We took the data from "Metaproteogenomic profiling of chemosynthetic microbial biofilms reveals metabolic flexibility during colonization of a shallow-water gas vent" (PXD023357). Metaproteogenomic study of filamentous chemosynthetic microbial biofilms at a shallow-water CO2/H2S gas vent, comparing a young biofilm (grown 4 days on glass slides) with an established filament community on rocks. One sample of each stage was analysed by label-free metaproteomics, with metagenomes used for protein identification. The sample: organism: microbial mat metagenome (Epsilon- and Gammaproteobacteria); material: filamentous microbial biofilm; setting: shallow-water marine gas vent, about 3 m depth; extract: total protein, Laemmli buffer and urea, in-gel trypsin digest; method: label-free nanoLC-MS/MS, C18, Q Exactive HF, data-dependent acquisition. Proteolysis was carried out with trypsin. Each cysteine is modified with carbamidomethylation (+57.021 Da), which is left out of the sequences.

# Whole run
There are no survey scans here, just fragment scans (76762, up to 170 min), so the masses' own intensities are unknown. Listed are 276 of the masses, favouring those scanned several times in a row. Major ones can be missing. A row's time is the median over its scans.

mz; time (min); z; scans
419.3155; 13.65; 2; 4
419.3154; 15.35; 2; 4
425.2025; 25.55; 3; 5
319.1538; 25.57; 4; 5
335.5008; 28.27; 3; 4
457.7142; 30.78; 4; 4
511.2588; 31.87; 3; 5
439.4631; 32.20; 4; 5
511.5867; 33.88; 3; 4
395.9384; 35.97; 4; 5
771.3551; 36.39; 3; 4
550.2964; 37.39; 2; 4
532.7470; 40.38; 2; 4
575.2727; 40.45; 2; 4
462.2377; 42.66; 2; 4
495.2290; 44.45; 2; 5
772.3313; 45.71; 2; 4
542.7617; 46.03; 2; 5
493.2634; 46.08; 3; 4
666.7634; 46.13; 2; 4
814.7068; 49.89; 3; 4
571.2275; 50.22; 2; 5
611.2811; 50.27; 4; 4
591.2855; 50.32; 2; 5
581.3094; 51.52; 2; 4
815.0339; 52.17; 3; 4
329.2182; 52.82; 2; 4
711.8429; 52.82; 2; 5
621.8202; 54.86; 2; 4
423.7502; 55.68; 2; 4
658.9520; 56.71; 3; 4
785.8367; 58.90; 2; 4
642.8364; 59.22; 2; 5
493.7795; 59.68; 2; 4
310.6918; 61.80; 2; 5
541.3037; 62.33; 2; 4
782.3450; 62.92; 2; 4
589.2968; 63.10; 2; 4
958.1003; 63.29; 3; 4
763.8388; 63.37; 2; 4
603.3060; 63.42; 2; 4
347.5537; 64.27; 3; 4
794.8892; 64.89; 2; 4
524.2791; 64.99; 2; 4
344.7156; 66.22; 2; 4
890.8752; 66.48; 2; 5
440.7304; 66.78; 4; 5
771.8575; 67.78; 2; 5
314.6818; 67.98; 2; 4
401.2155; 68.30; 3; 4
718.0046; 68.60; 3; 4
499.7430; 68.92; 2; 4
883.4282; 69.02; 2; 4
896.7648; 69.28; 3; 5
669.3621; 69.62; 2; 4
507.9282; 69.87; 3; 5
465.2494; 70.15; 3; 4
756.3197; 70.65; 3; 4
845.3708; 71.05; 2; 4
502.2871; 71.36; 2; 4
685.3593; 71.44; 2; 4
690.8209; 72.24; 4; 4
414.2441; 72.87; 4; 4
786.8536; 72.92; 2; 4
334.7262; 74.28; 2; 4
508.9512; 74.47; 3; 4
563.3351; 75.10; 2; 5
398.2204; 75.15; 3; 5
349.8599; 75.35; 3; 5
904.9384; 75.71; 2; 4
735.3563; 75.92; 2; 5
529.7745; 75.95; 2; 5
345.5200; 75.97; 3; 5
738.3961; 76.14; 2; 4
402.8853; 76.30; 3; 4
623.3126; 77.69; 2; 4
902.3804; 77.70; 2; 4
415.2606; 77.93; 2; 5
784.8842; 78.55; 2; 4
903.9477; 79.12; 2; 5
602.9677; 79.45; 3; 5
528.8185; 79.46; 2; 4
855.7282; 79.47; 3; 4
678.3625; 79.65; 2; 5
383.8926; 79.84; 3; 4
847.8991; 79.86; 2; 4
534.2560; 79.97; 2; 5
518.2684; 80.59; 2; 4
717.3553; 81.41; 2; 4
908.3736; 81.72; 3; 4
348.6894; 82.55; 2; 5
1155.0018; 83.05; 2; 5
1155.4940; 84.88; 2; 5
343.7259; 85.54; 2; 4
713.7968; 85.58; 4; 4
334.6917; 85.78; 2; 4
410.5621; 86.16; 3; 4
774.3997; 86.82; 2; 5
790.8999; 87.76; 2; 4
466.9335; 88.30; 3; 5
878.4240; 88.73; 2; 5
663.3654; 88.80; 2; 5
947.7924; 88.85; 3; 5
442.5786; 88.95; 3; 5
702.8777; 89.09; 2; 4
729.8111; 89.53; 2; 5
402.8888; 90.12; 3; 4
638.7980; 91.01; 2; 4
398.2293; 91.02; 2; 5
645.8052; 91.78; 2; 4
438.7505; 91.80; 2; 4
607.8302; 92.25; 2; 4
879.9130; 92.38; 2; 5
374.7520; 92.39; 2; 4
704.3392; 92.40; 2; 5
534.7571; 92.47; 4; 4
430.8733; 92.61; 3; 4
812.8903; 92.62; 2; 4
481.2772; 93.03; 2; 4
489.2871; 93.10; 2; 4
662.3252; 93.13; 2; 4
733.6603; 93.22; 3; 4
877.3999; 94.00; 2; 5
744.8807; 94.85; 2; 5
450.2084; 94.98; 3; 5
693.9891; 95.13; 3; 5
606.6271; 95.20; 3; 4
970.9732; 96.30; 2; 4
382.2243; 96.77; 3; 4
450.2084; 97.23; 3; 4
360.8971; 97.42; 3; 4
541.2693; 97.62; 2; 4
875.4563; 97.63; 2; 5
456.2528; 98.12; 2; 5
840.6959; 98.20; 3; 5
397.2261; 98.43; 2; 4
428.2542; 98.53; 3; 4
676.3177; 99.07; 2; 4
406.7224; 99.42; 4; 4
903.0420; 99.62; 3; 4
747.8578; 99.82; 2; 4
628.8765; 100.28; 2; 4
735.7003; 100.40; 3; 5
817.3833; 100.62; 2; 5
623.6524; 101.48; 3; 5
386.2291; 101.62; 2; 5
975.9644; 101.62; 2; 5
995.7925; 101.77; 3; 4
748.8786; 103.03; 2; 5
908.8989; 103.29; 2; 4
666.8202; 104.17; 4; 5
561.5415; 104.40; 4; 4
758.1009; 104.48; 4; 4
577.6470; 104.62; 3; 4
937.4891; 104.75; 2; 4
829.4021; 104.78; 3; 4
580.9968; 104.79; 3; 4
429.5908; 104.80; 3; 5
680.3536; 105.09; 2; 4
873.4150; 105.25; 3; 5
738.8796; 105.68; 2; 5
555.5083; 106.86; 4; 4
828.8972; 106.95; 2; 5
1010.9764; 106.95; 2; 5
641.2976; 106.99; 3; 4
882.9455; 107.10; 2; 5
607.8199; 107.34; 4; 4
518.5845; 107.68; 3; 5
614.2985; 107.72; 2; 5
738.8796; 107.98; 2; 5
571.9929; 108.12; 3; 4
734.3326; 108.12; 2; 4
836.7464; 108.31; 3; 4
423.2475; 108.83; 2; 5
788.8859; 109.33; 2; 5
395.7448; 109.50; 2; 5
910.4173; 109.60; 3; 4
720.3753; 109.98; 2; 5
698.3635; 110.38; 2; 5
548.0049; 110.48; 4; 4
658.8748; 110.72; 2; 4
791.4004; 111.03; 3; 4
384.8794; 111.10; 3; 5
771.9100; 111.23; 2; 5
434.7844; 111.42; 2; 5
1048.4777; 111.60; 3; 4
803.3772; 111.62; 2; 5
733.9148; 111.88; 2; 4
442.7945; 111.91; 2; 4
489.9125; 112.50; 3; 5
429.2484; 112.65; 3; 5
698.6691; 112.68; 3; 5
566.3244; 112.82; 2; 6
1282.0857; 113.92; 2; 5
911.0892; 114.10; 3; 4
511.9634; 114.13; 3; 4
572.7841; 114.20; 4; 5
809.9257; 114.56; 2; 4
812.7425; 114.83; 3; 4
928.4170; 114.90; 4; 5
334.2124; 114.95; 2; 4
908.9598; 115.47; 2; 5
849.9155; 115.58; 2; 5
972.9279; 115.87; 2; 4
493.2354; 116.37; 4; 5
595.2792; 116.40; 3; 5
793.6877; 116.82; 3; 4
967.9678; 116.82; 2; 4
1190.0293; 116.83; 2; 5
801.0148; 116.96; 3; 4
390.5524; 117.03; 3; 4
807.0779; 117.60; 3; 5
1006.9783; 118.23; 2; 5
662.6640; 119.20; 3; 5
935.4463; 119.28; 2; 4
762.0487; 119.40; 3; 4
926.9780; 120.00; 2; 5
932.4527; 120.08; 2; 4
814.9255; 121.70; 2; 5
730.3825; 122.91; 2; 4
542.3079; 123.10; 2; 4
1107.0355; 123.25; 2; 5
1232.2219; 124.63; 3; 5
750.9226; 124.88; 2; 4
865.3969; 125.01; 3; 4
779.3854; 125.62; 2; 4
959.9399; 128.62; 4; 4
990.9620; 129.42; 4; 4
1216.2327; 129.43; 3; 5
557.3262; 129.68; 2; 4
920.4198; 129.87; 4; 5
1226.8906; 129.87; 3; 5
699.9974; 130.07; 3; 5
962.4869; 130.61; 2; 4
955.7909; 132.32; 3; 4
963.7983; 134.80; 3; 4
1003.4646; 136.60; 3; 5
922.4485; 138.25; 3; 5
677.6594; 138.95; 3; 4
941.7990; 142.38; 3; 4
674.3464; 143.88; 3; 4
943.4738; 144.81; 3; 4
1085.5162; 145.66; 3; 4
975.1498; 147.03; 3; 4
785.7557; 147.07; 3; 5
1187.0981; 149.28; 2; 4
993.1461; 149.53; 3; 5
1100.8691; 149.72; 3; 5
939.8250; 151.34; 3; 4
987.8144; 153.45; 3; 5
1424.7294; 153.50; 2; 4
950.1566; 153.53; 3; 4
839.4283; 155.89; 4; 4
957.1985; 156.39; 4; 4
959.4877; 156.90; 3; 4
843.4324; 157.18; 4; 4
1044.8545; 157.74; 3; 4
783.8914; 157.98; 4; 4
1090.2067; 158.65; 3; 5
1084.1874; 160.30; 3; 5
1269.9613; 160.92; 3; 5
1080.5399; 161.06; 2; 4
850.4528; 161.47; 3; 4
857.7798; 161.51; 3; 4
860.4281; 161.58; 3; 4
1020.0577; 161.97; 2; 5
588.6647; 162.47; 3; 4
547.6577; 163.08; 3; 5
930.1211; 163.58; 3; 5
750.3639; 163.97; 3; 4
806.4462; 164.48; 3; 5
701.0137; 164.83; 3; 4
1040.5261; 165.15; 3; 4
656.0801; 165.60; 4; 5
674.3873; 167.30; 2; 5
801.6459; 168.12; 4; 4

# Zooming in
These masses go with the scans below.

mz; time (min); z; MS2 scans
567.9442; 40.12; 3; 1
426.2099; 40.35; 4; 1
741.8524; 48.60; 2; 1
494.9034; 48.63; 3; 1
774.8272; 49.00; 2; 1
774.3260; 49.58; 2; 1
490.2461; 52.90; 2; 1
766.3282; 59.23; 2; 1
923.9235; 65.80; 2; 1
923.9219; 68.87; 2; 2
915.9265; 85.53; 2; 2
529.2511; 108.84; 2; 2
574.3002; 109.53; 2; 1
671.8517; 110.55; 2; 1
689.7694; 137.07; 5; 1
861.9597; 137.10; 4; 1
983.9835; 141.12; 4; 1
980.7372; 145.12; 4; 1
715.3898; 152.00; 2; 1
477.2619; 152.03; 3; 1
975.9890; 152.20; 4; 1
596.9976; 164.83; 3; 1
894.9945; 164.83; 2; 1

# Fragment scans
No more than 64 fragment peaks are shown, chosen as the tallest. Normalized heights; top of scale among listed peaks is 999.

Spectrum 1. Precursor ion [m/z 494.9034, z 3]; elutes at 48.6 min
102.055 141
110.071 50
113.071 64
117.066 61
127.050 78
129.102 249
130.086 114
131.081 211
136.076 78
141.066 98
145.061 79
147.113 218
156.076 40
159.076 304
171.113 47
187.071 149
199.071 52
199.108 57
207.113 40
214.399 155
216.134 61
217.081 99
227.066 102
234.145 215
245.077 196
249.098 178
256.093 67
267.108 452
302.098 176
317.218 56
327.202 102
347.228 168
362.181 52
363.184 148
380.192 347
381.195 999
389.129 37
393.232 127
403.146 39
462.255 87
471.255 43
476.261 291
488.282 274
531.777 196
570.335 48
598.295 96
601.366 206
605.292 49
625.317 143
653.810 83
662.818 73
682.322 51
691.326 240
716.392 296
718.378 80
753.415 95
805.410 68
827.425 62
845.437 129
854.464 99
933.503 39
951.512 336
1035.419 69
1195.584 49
Proposed peptide: TGEDEPSK(me)YDLSK [0.60]
Fragment assignments:
- immonium E, 102.055
- y1-H2O, 129.102
- y1-NH3, 130.086
- a2, 131.081
- immonium Y, 136.076
- b2-H2O, 141.066
- y1, 147.113
- b2, 159.076
- y2-H2O, 216.134
- y2, 234.145
- internal GED, 302.098
- internal PSK(me), 327.202
- y3, 347.228
- b4, 403.146
- y4, 462.255
- y8 2+, 476.261
- y9-H2O 2+, 531.777
- y10 2+, 598.295
- internal PSK(me)YD, 605.292
- y5, 625.317
- y11-H2O 2+, 653.810
- y11 2+, 662.818
- y12-H2O 2+, 682.322
- y12 2+, 691.326
- internal PSK(me)YDL, 718.378
- y7, 854.464
- y8-H2O, 933.503
- y8, 951.512
- y10, 1195.584

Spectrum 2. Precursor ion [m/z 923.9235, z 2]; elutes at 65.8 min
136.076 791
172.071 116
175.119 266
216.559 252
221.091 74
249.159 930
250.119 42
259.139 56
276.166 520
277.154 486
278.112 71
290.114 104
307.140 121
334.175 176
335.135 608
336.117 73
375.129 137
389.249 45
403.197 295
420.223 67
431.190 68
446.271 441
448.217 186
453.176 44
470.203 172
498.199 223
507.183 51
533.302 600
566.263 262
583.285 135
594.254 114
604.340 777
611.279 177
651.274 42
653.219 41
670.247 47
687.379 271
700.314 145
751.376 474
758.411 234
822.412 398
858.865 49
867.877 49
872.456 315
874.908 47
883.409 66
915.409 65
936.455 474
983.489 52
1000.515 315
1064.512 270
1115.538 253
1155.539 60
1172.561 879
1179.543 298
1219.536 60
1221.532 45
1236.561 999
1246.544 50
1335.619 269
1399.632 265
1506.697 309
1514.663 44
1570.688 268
Proposed peptide: IYGNYGDQNAM(ox)ASGITR [0.85]; alternatively IYGNYGDQNAM(ox)ASGLTR [0.10]
Mass alone cannot separate the I and L versions.
Fragment assignments for the first candidate:
- immonium Y, 136.076
- internal GN, 172.071
- y1, 175.119
- internal YG, 221.091
- a2, 249.159
- internal NY-CO, 250.119
- y2, 276.166
- b2, 277.154
- internal NY, 278.112
- internal AM(ox)A, 290.114
- b3, 334.175
- internal YGN, 335.135
- internal YGD, 336.117
- y3, 389.249
- y8-NH3 2+, 403.197
- a4, 420.223
- b4-NH3, 431.190
- y4, 446.271
- b4, 448.217
- internal YGNY, 498.199
- y5, 533.302
- a5, 583.285
- b5-NH3, 594.254
- y6, 604.340
- b5, 611.279
- b6-NH3, 651.274
- y7-CH4SO, 687.379
- y13 2+, 700.314
- y7, 751.376
- y8-CH4SO, 758.411
- y8, 822.412
- y16-NH3 2+, 858.865
- y9-CH4SO, 872.456
- p-NH3 2+, 915.409
- y9, 936.455
- y10-CH4SO, 1000.515
- y10, 1064.512
- y11-CH4SO, 1115.538
- y12-CH4SO, 1172.561
- y11, 1179.543
- y12-NH3, 1219.536
- y12, 1236.561
- y13-CH4SO, 1335.619
- y13, 1399.632
- y15-CH4SO, 1506.697
- y15, 1570.688

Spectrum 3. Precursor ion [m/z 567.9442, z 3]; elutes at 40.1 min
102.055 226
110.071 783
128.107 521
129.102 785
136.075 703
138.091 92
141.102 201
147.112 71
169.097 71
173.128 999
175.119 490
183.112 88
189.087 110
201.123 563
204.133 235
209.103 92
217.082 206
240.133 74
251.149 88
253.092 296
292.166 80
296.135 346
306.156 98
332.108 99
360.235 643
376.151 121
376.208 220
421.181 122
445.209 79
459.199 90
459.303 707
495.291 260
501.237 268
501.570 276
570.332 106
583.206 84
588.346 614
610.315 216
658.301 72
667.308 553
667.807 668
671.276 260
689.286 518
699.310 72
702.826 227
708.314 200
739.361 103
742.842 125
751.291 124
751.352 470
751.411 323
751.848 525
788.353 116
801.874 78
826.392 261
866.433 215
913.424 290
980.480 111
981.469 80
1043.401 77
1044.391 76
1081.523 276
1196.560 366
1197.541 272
Proposed peptide: VTPAHDTNDYEVGKR [0.99]
Fragment assignments:
- immonium E, 102.055
- immonium H, 110.071
- immonium Y, 136.075
- internal PA-CO, 141.102
- internal PA, 169.097
- a2, 173.128
- y1, 175.119
- b2-H2O, 183.112
- internal DT-CO, 189.087
- b2, 201.123
- internal AH, 209.103
- internal DT, 217.082
- internal HD, 253.092
- internal PAH, 306.156
- y3, 360.235
- y6 2+, 376.208
- internal PAHD, 421.181
- y4, 459.303
- y13 3+, 501.237
- y13 3+ isotope, 501.570
- y5-H2O, 570.332
- y5, 588.346
- y11-H2O 2+, 658.301
- y11 2+, 667.308
- y11 2+ isotope, 667.807
- y12 2+, 702.826
- y13-NH3 2+, 742.842
- y13 2+, 751.352
- y6, 751.411
- y13 2+ isotope, 751.848
- y14 2+, 801.874
- y7, 866.433
- y8, 980.480
- y9, 1081.523
- y10, 1196.560

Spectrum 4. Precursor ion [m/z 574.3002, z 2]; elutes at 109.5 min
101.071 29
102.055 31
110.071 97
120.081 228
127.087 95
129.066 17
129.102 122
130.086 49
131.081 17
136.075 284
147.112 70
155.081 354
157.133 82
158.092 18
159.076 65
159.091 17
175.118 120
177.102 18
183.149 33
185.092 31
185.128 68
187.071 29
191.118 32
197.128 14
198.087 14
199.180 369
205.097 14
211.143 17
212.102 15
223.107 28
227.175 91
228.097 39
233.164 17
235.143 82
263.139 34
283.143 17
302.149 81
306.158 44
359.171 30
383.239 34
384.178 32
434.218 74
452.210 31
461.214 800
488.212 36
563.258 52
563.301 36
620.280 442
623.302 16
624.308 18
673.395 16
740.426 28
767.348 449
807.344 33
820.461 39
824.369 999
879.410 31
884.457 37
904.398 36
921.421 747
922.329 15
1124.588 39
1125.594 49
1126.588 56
Proposed peptide: LLPGFGEQMR [0.99]
Fragment assignments:
- immonium Q, 101.071
- immonium E, 102.055
- immonium F, 120.081
- internal PG-CO, 127.087
- internal PG, 155.081
- y1-NH3, 158.092
- internal GE-CO, 159.076
- y1, 175.118
- internal GF-CO, 177.102
- internal LP-CO, 183.149
- internal GE, 187.071
- a2, 199.180
- internal GF, 205.097
- internal LP, 211.143
- b2, 227.175
- internal PGF, 302.149
- y2, 306.158
- internal PGFG, 359.171
- y6 2+, 384.178
- y3, 434.218
- y8-H2O 2+, 452.210
- y8 2+, 461.214
- internal PGFGE, 488.212
- y4, 563.258
- y5, 620.280
- y6, 767.348
- y7-NH3, 807.344
- y7, 824.369
- y8-NH3, 904.398
- y8, 921.421

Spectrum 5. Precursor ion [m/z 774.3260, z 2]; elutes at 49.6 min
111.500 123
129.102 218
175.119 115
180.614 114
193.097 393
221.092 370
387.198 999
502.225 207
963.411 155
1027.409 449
Proposed peptide: GYATQSQM(ox)YDPDR [0.90]
Fragment assignments:
- y1, 175.119
- a2, 193.097
- b2, 221.092
- y3, 387.198
- y4, 502.225
- y8-CH4SO, 963.411
- y8, 1027.409

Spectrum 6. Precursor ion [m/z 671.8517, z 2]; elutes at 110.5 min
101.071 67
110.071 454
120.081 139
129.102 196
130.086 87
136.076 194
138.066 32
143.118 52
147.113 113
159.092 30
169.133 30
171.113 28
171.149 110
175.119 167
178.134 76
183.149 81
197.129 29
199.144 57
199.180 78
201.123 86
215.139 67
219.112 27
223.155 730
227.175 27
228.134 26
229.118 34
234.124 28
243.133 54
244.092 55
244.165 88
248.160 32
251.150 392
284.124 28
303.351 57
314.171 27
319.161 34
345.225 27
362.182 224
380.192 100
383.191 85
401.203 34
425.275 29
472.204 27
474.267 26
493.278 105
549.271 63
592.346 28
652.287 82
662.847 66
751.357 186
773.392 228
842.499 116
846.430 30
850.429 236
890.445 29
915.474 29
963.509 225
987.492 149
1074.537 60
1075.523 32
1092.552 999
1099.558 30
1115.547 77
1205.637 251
Proposed peptide: HIEIVVSQMMR [0.98]
Fragment assignments:
- immonium Q, 101.071
- immonium H, 110.071
- internal VV-CO, 171.149
- y1, 175.119
- internal VV, 199.144
- internal IE-CO, 215.139
- a2, 223.155
- internal IE, 243.133
- b2, 251.150
- b3-H2O, 362.182
- b3, 380.192
- b4, 493.278
- b5, 592.346
- y5, 652.287
- p-H2O 2+, 662.847
- y6, 751.357
- y7, 850.429
- y8, 963.509
- y9-H2O, 1074.537
- y9-NH3, 1075.523
- y9, 1092.552
- y10, 1205.637

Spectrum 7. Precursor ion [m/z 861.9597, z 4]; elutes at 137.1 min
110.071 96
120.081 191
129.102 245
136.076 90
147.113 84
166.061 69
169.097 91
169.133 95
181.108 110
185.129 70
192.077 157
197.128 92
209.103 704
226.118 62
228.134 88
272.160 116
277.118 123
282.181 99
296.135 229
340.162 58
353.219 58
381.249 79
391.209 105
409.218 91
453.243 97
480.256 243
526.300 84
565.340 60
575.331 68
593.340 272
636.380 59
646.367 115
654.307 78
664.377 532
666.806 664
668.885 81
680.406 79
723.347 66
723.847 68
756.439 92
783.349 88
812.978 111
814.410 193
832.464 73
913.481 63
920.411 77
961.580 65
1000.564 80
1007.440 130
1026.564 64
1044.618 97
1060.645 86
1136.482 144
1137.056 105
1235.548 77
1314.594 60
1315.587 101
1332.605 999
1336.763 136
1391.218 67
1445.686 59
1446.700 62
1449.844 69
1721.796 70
Proposed peptide: no reliable match

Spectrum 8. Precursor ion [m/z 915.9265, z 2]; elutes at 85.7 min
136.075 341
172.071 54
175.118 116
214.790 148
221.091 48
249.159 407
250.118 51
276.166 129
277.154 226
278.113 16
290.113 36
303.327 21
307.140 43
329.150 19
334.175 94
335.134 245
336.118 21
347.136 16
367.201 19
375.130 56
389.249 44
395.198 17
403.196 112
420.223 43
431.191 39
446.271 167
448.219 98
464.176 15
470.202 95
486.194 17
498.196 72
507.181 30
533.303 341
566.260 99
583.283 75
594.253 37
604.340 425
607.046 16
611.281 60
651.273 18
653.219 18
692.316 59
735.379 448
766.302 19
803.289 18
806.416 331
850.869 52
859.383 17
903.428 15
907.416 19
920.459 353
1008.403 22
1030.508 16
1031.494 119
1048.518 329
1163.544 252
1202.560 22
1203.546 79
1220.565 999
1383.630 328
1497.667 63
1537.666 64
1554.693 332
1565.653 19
Compared with scan 2, this peptide measures about 15.99 Da lighter. Shared peaks include that scan's b4, b5, y1, y2, y3, y4, y5 and y6. Moved by the same mass: that scan's y7 to 735.379, y8 to 806.416, y9 to 920.459, y10 to 1048.518, y11 to 1163.544.
Proposed peptide: IYGNYGDQNAMASGITR [0.85]; alternatively IYGNYGDQNAMASGLTR [0.10]
Mass alone cannot separate the I and L versions.
Fragment assignments for the first candidate:
- immonium Y, 136.075
- internal GN, 172.071
- y1, 175.118
- internal YG, 221.091
- a2, 249.159
- internal NY-CO, 250.118
- y2, 276.166
- b2, 277.154
- internal NY, 278.113
- b3, 334.175
- internal YGN, 335.134
- internal YGD, 336.118
- internal MASG, 347.136
- y3, 389.249
- y8-NH3 2+, 395.198
- a4, 420.223
- b4-NH3, 431.191
- y4, 446.271
- b4, 448.219
- internal YGDQ, 464.176
- internal YGNY, 498.196
- y5, 533.303
- a5, 583.283
- b5-NH3, 594.253
- y6, 604.340
- b5, 611.281
- b6-NH3, 651.273
- y13 2+, 692.316
- y7, 735.379
- b7-NH3, 766.302
- y8, 806.416
- y16-NH3 2+, 850.869
- y16 2+, 859.383
- y9-NH3, 903.428
- p-NH3 2+, 907.416
- y9, 920.459
- b9-NH3, 1008.403
- y10-H2O, 1030.508
- y10-NH3, 1031.494
- y10, 1048.518
- y11, 1163.544
- y12-H2O, 1202.560
- y12-NH3, 1203.546
- y12, 1220.565
- y13, 1383.630
- y14, 1497.667
- b15-H2O, 1537.666
- y15, 1554.693

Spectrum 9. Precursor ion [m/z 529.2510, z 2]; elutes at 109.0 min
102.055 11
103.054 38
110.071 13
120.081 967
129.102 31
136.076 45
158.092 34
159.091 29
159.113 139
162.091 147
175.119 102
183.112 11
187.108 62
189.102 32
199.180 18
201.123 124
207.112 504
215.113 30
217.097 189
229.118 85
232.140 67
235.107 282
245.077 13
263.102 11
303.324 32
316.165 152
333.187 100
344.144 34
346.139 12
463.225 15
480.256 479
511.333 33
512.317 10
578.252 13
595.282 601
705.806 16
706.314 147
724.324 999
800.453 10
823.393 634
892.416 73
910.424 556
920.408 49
Proposed peptide: unidentified

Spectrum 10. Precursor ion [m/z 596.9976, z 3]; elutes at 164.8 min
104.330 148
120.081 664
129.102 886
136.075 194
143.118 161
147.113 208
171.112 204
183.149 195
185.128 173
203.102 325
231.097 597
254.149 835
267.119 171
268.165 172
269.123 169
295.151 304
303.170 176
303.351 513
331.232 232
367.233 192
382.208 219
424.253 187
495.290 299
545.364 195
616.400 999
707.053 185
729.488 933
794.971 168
Proposed peptide: TEETMALNGLIATILAK [0.90]
Fragment assignments:
- y1-H2O, 129.102
- y1, 147.113
- a2, 203.102
- b2, 231.097
- y3, 331.232
- y5, 545.364
- y6, 616.400
- y7, 729.488

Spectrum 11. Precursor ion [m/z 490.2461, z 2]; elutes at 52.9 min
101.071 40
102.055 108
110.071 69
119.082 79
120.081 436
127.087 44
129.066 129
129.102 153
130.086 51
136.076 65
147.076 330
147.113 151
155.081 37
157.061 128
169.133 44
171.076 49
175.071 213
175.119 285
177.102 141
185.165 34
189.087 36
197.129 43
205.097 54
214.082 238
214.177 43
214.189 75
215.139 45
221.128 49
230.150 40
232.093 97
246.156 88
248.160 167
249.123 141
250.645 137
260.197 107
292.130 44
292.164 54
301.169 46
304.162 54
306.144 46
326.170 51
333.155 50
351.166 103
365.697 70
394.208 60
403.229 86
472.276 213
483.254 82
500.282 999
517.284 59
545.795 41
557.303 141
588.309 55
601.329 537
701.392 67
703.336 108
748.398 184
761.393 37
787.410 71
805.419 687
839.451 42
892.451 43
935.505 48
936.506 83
Proposed peptide: SSGFTPVER [0.99]
Fragment assignments:
- immonium E, 102.055
- immonium F, 120.081
- a2, 147.076
- b2-H2O, 157.061
- internal PV-CO, 169.133
- b2, 175.071
- y1, 175.119
- internal GF-CO, 177.102
- internal PV, 197.129
- internal GF, 205.097
- b3-H2O, 214.082
- internal FT-CO, 221.128
- b3, 232.093
- internal FT, 249.123
- y4 2+, 250.645
- internal SGF, 292.130
- y5-H2O 2+, 292.164
- y5 2+, 301.169
- y2, 304.162
- internal GFT, 306.144
- internal PVE, 326.170
- y6-H2O 2+, 365.697
- y7-H2O 2+, 394.208
- y3, 403.229
- y4-NH3, 483.254
- y4, 500.282
- y5, 601.329
- y6, 748.398
- y7-H2O, 787.410
- y7, 805.419
- y8, 892.451

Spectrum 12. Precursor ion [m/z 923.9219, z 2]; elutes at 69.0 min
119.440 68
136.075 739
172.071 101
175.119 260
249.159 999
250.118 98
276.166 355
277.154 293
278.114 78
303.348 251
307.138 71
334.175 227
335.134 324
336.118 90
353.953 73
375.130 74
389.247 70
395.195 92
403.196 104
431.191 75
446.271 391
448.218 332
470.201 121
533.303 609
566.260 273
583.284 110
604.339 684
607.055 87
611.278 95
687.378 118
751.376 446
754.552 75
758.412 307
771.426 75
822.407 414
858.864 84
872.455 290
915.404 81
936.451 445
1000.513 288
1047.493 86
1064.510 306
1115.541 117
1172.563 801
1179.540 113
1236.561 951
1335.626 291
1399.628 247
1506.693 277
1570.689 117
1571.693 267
The same precursor as scan 2, but 3 min later. Shared peaks include that scan's y7, y8, y9, y10, y11, y12, y13 and y15.
Proposed peptide: IYGNYGDQNAM(ox)ASGITR [0.85]; alternatively IYGNYGDQNAM(ox)ASGLTR [0.10]
Mass alone cannot separate the I and L versions.
Fragment assignments for the first candidate:
- immonium Y, 136.075
- internal GN, 172.071
- y1, 175.119
- a2, 249.159
- internal NY-CO, 250.118
- y2, 276.166
- b2, 277.154
- internal NY, 278.114
- b3, 334.175
- internal YGN, 335.134
- internal YGD, 336.118
- y3, 389.247
- y8-NH3 2+, 403.196
- b4-NH3, 431.191
- y4, 446.271
- b4, 448.218
- y5, 533.303
- a5, 583.284
- y6, 604.339
- b5, 611.278
- y7-CH4SO, 687.378
- y7, 751.376
- y8-CH4SO, 758.412
- y8, 822.407
- y16-NH3 2+, 858.864
- y9-CH4SO, 872.455
- p-NH3 2+, 915.404
- y9, 936.451
- y10-CH4SO, 1000.513
- y10-NH3, 1047.493
- y10, 1064.510
- y11-CH4SO, 1115.541
- y12-CH4SO, 1172.563
- y11, 1179.540
- y12, 1236.561
- y13-CH4SO, 1335.626
- y13, 1399.628
- y15-CH4SO, 1506.693
- y15, 1570.689

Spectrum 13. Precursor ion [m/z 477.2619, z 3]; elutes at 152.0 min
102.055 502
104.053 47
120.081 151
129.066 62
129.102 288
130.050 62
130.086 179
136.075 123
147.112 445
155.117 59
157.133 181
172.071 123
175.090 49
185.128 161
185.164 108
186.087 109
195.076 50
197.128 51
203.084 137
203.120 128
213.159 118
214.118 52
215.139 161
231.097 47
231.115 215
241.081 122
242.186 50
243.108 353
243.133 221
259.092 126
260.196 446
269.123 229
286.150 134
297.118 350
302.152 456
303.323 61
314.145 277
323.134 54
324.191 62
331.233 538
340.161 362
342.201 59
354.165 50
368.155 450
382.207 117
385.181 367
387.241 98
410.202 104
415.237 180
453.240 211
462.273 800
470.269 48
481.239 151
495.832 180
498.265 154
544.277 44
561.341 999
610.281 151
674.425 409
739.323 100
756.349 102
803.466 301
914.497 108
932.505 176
Proposed peptide: AGNAALEEIVMALK [0.99]
Fragment assignments:
- immonium E, 102.055
- immonium M, 104.053
- b2, 129.066
- y1-H2O, 129.102
- y1-NH3, 130.086
- y1, 147.112
- internal AL-CO, 157.133
- internal GN, 172.071
- internal MA-CO, 175.090
- internal AL, 185.128
- internal IV-CO, 185.164
- internal NA, 186.087
- internal MA, 203.084
- internal VM-CO, 203.120
- internal IV, 213.159
- internal LE-CO, 215.139
- internal EE-CO, 231.097
- internal VM, 231.115
- internal EE-H2O, 241.081
- y2-H2O, 242.186
- b3, 243.108
- internal LE, 243.133
- internal EE, 259.092
- y2, 260.196
- a4, 286.150
- b4-NH3, 297.118
- internal VMA, 302.152
- b4, 314.145
- internal EIV-H2O, 324.191
- y3, 331.233
- internal EIV, 342.201
- b5-NH3, 368.155
- b5, 385.181
- internal IVMA, 415.237
- y4, 462.273
- a6, 470.269
- b6-NH3, 481.239
- b6, 498.265
- y5, 561.341
- b7-NH3, 610.281
- y6, 674.425
- b8-NH3, 739.323
- b8, 756.349
- y7, 803.466
- y8-H2O, 914.497
- y8, 932.505

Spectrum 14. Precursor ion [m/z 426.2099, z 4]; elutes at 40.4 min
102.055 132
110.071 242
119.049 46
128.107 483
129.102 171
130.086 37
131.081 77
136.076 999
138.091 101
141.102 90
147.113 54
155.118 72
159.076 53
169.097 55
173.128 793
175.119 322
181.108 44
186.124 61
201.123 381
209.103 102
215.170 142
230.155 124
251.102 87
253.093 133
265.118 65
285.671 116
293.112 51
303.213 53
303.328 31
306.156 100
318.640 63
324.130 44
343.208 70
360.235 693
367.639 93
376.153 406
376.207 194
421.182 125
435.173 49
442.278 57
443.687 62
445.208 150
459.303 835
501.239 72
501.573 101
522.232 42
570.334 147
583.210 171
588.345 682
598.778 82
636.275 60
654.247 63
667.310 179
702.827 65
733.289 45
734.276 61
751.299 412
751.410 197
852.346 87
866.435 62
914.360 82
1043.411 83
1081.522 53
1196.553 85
Same neutral mass as scan 3, in a different charge state and at about the same time. Shared peaks include that scan's y6, y6 2+, y7, y9, y10, y11 2+, y12 2+ and y13 3+.
Proposed peptide: VTPAHDTNDYEVGKR [0.99]
Fragment assignments:
- immonium E, 102.055
- immonium H, 110.071
- immonium Y, 136.076
- internal PA-CO, 141.102
- internal PA, 169.097
- a2, 173.128
- y1, 175.119
- internal AH-CO, 181.108
- internal GK, 186.124
- b2, 201.123
- internal AH, 209.103
- y4 2+, 230.155
- internal HD, 253.093
- internal YE-CO, 265.118
- y5-H2O 2+, 285.671
- internal YE, 293.112
- y2, 303.213
- internal PAH, 306.156
- internal AHD, 324.130
- y3-NH3, 343.208
- y3, 360.235
- y6 2+, 376.207
- internal PAHD, 421.182
- y4-NH3, 442.278
- y11 3+, 445.208
- y4, 459.303
- y13 3+, 501.239
- y13 3+ isotope, 501.573
- internal PAHDT, 522.232
- y5-H2O, 570.334
- y5, 588.345
- y10 2+, 598.778
- internal PAHDTN, 636.275
- y11 2+, 667.310
- y12 2+, 702.827
- y6, 751.410
- y7, 866.435
- y9, 1081.522
- y10, 1196.553

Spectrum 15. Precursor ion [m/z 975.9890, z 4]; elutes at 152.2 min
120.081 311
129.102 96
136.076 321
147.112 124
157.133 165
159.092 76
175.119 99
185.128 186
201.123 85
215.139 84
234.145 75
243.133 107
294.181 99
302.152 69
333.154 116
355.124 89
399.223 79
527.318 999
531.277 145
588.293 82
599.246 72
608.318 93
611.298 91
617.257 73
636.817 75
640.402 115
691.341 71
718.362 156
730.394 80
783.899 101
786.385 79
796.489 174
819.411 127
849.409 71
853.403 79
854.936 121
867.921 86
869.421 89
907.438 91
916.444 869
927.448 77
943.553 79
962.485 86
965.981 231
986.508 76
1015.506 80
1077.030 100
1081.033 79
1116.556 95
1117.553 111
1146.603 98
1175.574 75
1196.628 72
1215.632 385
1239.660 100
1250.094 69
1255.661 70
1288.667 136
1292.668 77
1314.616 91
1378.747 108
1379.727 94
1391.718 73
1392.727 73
Proposed peptide: VTITDTVSGLESGYFVAMVVPTEGTMPGVLANSHHAGR [0.90]
Fragment assignments:
- immonium F, 120.081
- immonium Y, 136.076
- y1, 175.119
- b2, 201.123
- internal VAM, 302.152
- y10 2+, 531.277
- y12 2+, 608.318
- y18 3+, 611.298
- internal PTEGTM, 617.257
- b7, 730.394
- y8, 849.409
- y17 2+, 867.921
- y18-H2O 2+, 907.438
- y18 2+, 916.444
- y9, 962.485
- y19 2+, 965.981
- y20 2+, 1015.506
- y21 2+, 1081.033
- b11, 1116.556
- b11 isotope, 1117.553
- y12, 1215.632

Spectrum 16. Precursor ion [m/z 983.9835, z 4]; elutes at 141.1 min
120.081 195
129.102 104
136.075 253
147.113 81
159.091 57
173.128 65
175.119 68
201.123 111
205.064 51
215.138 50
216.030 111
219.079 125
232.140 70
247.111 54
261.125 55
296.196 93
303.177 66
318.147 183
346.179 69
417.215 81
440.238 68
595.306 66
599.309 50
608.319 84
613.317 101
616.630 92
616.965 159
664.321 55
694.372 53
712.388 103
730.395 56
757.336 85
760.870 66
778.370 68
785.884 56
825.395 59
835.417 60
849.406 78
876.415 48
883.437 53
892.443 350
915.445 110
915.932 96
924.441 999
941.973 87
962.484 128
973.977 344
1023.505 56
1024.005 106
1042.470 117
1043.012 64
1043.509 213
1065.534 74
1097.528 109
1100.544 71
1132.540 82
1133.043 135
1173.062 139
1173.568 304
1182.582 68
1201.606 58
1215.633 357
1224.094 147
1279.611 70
Compared with scan 15, this peptide measures about 31.98 Da heavier. Recurring here: that scan's b2, b7, y1, y8, y9, y12 and y12 2+.
Proposed peptide: VTITDTVSGLESGYFVAM(ox)VVPTEGTM(ox)PGVLANSHHAGR [0.90]
Fragment assignments:
- immonium F, 120.081
- immonium Y, 136.075
- a2, 173.128
- y1, 175.119
- b2, 201.123
- internal TI, 215.138
- internal AM(ox), 219.079
- y2, 232.140
- internal M(ox)V, 247.111
- b3-H2O, 296.196
- y3, 303.177
- internal VAM(ox), 318.147
- internal M(ox)VV, 346.179
- internal VAM(ox)V, 417.215
- y4, 440.238
- y12-H2O 2+, 599.309
- y12 2+, 608.319
- b6-H2O, 613.317
- y18 3+, 616.630
- y18 3+ isotope, 616.965
- y6, 664.321
- b7-H2O, 712.388
- b7, 730.395
- y15 2+, 760.870
- y7, 778.370
- y16 2+, 825.395
- y8, 849.406
- y18-CH4SO 2+, 892.443
- y18-H2O 2+, 915.445
- y18-NH3 2+, 915.932
- y18 2+, 924.441
- y19-CH4SO 2+, 941.973
- y9, 962.484
- y19 2+, 973.977
- y20 2+, 1023.505
- y20 2+ isotope, 1024.005
- y22-CH4SO 2+, 1100.544
- y22 2+, 1132.540
- y22 2+ isotope, 1133.043
- y23-H2O 2+, 1173.062
- y34 3+, 1173.568
- y12, 1215.633

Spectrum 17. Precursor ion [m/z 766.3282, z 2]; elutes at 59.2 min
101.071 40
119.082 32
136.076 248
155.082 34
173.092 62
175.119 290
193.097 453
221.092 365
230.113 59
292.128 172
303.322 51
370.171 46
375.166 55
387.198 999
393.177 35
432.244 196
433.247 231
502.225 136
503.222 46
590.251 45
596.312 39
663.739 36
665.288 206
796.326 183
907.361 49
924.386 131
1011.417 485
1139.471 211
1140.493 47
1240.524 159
Against scan 5, the neutral mass is about 16.00 Da lighter. Recurring here: scan 5's b2, y1, y3 and y4. Moved by the same mass: scan 5's y8 to 1011.417.
Proposed peptide: GYATQSQMYDPDR [0.99]
Fragment assignments:
- immonium Q, 101.071
- immonium Y, 136.076
- internal AT-H2O, 155.082
- internal AT, 173.092
- y1, 175.119
- a2, 193.097
- b2, 221.092
- internal TQ, 230.113
- b3, 292.128
- y3-NH3, 370.171
- b4-H2O, 375.166
- y3, 387.198
- b4, 393.177
- y4, 502.225
- b5-H2O, 503.222
- b6-H2O, 590.251
- y5, 665.288
- y6, 796.326
- y7-NH3, 907.361
- y7, 924.386
- y8, 1011.417
- y9, 1139.471
- y10, 1240.524

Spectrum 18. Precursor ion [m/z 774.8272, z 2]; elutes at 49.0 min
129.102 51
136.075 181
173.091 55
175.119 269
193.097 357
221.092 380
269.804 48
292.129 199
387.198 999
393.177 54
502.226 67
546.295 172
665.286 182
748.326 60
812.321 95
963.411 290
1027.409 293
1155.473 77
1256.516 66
Proposed peptide: GYATQSQM(ox)YDPDR picked at isotope +1 [0.99]
Fragment assignments:
- immonium Y, 136.075
- internal AT, 173.091
- y1, 175.119
- a2, 193.097
- b2, 221.092
- b3, 292.129
- y3, 387.198
- b4, 393.177
- y4, 502.226
- y5, 665.286
- y6-CH4SO, 748.326
- y6, 812.321
- y8-CH4SO, 963.411
- y8, 1027.409
- y9, 1155.473
- y10, 1256.516

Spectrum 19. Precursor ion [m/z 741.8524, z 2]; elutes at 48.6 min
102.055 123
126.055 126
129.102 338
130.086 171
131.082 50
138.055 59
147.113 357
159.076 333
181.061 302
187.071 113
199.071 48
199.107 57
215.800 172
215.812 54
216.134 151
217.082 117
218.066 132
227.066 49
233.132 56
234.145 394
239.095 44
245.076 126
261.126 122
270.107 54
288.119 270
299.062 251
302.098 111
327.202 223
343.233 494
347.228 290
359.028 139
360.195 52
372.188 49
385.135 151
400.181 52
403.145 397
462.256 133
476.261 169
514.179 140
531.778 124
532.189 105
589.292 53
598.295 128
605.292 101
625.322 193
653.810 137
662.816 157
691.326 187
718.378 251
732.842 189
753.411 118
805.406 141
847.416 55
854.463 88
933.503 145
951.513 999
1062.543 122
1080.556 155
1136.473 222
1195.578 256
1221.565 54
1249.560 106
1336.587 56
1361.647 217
Proposed peptide: TGEDEPSK(me)YDLSK [0.65]
Fragment assignments:
- immonium E, 102.055
- y1-H2O, 129.102
- y1-NH3, 130.086
- a2, 131.082
- y1, 147.113
- b2, 159.076
- internal GE, 187.071
- y2-H2O, 216.134
- internal ED-CO, 217.082
- internal ED-H2O, 227.066
- y2, 234.145
- internal ED, 245.076
- b3-H2O, 270.107
- b3, 288.119
- internal GED, 302.098
- internal PSK(me), 327.202
- y3, 347.228
- b4-H2O, 385.135
- b4, 403.145
- y4, 462.256
- y8 2+, 476.261
- b5-H2O, 514.179
- y9-H2O 2+, 531.778
- b5, 532.189
- y10-H2O 2+, 589.292
- y10 2+, 598.295
- internal PSK(me)YD, 605.292
- y5, 625.322
- y11-H2O 2+, 653.810
- y11 2+, 662.816
- y12 2+, 691.326
- internal PSK(me)YDL, 718.378
- p-H2O 2+, 732.842
- y7, 854.463
- y8-H2O, 933.503
- y8, 951.513
- y9-H2O, 1062.543
- y9, 1080.556
- b10, 1136.473
- y10, 1195.578
- a11, 1221.565
- b11, 1249.560
- b12, 1336.587

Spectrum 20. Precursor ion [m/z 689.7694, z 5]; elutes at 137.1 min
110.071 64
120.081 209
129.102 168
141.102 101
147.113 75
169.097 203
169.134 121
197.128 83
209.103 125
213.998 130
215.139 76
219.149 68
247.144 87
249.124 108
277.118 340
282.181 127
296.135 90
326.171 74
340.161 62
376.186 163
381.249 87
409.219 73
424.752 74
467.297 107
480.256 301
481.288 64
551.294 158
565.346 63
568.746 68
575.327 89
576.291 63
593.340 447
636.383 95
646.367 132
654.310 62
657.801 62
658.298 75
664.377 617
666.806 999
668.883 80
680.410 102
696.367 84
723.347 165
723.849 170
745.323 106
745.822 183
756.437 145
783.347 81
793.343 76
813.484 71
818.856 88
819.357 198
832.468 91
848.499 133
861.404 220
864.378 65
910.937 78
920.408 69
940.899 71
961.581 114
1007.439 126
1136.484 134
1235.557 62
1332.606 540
Proposed peptide: no reliable match

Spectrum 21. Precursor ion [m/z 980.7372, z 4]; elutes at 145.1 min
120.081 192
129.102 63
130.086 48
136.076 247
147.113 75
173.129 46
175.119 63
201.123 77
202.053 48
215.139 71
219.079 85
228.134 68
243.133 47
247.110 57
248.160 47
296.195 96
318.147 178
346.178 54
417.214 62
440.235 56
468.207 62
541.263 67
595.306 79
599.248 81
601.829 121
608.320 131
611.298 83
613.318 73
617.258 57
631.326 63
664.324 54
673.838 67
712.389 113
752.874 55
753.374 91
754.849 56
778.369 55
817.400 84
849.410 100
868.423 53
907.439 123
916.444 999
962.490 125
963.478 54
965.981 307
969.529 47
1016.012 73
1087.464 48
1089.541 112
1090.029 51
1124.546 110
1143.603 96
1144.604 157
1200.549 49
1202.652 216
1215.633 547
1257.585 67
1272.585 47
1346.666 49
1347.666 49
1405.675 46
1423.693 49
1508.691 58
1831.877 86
Proposed peptide: VTITDTVSGLESGYFVAM(ox)VVPTEGTMPGVLANSHHAGR picked at isotope +3 [0.90]
Fragment assignments:
- immonium F, 120.081
- immonium Y, 136.076
- a2, 173.129
- y1, 175.119
- b2, 201.123
- internal TI, 215.139
- internal AM(ox), 219.079
- internal LE, 243.133
- internal M(ox)V, 247.110
- b3-H2O, 296.195
- internal VAM(ox), 318.147
- internal M(ox)VV, 346.178
- internal VAM(ox)V, 417.214
- y4, 440.235
- y12 2+, 608.320
- y18 3+, 611.298
- b6-H2O, 613.318
- internal PTEGTM, 617.258
- b6, 631.326
- y6, 664.324
- y13 2+, 673.838
- b7-H2O, 712.389
- y15 2+, 752.874
- y15 2+ isotope, 753.374
- y7, 778.369
- y16 2+, 817.400
- y8, 849.410
- y18-H2O 2+, 907.439
- y18 2+, 916.444
- y9, 962.490
- y19 2+, 965.981
- b10-H2O, 969.529
- y22 2+, 1124.546
- y12, 1215.633
- y13, 1346.666
- y13 isotope, 1347.666
- b14-H2O, 1405.675
- b14, 1423.693
- y18, 1831.877

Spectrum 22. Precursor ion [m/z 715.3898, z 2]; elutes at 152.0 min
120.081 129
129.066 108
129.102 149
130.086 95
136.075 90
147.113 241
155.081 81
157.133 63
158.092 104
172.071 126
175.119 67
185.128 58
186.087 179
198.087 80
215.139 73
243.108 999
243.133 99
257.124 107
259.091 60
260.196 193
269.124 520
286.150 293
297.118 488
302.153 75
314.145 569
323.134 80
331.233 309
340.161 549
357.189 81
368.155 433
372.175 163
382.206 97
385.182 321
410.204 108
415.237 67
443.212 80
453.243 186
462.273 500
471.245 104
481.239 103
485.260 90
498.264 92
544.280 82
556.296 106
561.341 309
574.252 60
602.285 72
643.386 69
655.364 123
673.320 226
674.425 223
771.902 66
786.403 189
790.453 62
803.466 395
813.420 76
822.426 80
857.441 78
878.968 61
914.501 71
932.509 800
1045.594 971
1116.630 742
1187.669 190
Same neutral mass as scan 13, at another charge and at about the same time. Recurring here: that scan's y1, y2, y3, y4, y5, y6, y7 and y8.
Proposed peptide: AGNAALEEIVMALK [0.99]
Fragment assignments:
- b2, 129.066
- y1-H2O, 129.102
- y1-NH3, 130.086
- y1, 147.113
- internal AL-CO, 157.133
- internal NA-CO, 158.092
- internal GN, 172.071
- internal AL, 185.128
- internal NA, 186.087
- internal LE-CO, 215.139
- b3, 243.108
- internal LE, 243.133
- internal NAA, 257.124
- internal EE, 259.091
- y2, 260.196
- a4, 286.150
- b4-NH3, 297.118
- internal VMA, 302.153
- b4, 314.145
- y3, 331.233
- a5, 357.189
- b5-NH3, 368.155
- internal LEE, 372.175
- b5, 385.182
- internal IVMA, 415.237
- internal ALEE, 443.212
- y4, 462.273
- internal EEIV, 471.245
- b6-NH3, 481.239
- internal LEEI, 485.260
- b6, 498.264
- y5, 561.341
- y6, 674.425
- y7, 803.466
- y8-H2O, 914.501
- y8, 932.509
- y9, 1045.594
- y10, 1116.630
- y11, 1187.669

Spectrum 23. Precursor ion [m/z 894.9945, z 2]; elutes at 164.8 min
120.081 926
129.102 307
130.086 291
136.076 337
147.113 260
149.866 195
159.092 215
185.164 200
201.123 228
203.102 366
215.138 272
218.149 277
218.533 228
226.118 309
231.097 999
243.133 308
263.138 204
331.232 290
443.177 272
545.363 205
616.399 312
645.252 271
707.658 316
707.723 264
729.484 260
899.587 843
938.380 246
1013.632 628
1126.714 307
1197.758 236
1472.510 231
Same neutral mass as scan 10, at another charge and at about the same time. Shared peaks include that scan's b2, y1, y3, y5, y6 and y7.
Proposed peptide: TEETMALNGLIATILAK [0.99]
Fragment assignments:
- y1-H2O, 129.102
- y1-NH3, 130.086
- y1, 147.113
- y2-NH3, 201.123
- a2, 203.102
- internal TI, 215.138
- y2, 218.149
- b2, 231.097
- y3, 331.232
- b4-H2O, 443.177
- y5, 545.363
- y6, 616.399
- b6-H2O, 645.252
- y7, 729.484
- y9, 899.587
- y10, 1013.632
- y11, 1126.714
- y12, 1197.758

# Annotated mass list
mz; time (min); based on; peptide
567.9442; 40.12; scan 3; VTPAHDTNDYEVGKR
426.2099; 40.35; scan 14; VTPAHDTNDYEVGKR
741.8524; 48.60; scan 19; TGEDEPSK(me)YDLSK (uncertain)
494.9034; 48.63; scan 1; TGEDEPSK(me)YDLSK (uncertain)
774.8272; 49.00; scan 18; GYATQSQM(ox)YDPDR picked at isotope +1
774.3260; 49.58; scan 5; GYATQSQM(ox)YDPDR
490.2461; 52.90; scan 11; SSGFTPVER
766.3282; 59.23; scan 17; GYATQSQMYDPDR
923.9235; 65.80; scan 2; IYGNYGDQNAM(ox)ASGITR
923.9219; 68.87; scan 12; IYGNYGDQNAM(ox)ASGITR
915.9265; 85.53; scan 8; IYGNYGDQNAMASGITR
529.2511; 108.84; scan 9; no label
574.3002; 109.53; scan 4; LLPGFGEQMR
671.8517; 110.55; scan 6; HIEIVVSQMMR
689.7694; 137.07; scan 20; no label
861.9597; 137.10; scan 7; no label
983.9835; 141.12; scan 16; VTITDTVSGLESGYFVAM(ox)VVPTEGTM(ox)PGVLANSHHAGR
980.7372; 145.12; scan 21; VTITDTVSGLESGYFVAM(ox)VVPTEGTMPGVLANSHHAGR picked at isotope +3
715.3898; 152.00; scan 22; AGNAALEEIVMALK
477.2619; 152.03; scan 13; AGNAALEEIVMALK
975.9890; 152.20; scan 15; VTITDTVSGLESGYFVAMVVPTEGTMPGVLANSHHAGR
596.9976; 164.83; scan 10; TEETMALNGLIATILAK
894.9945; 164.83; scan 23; TEETMALNGLIATILAK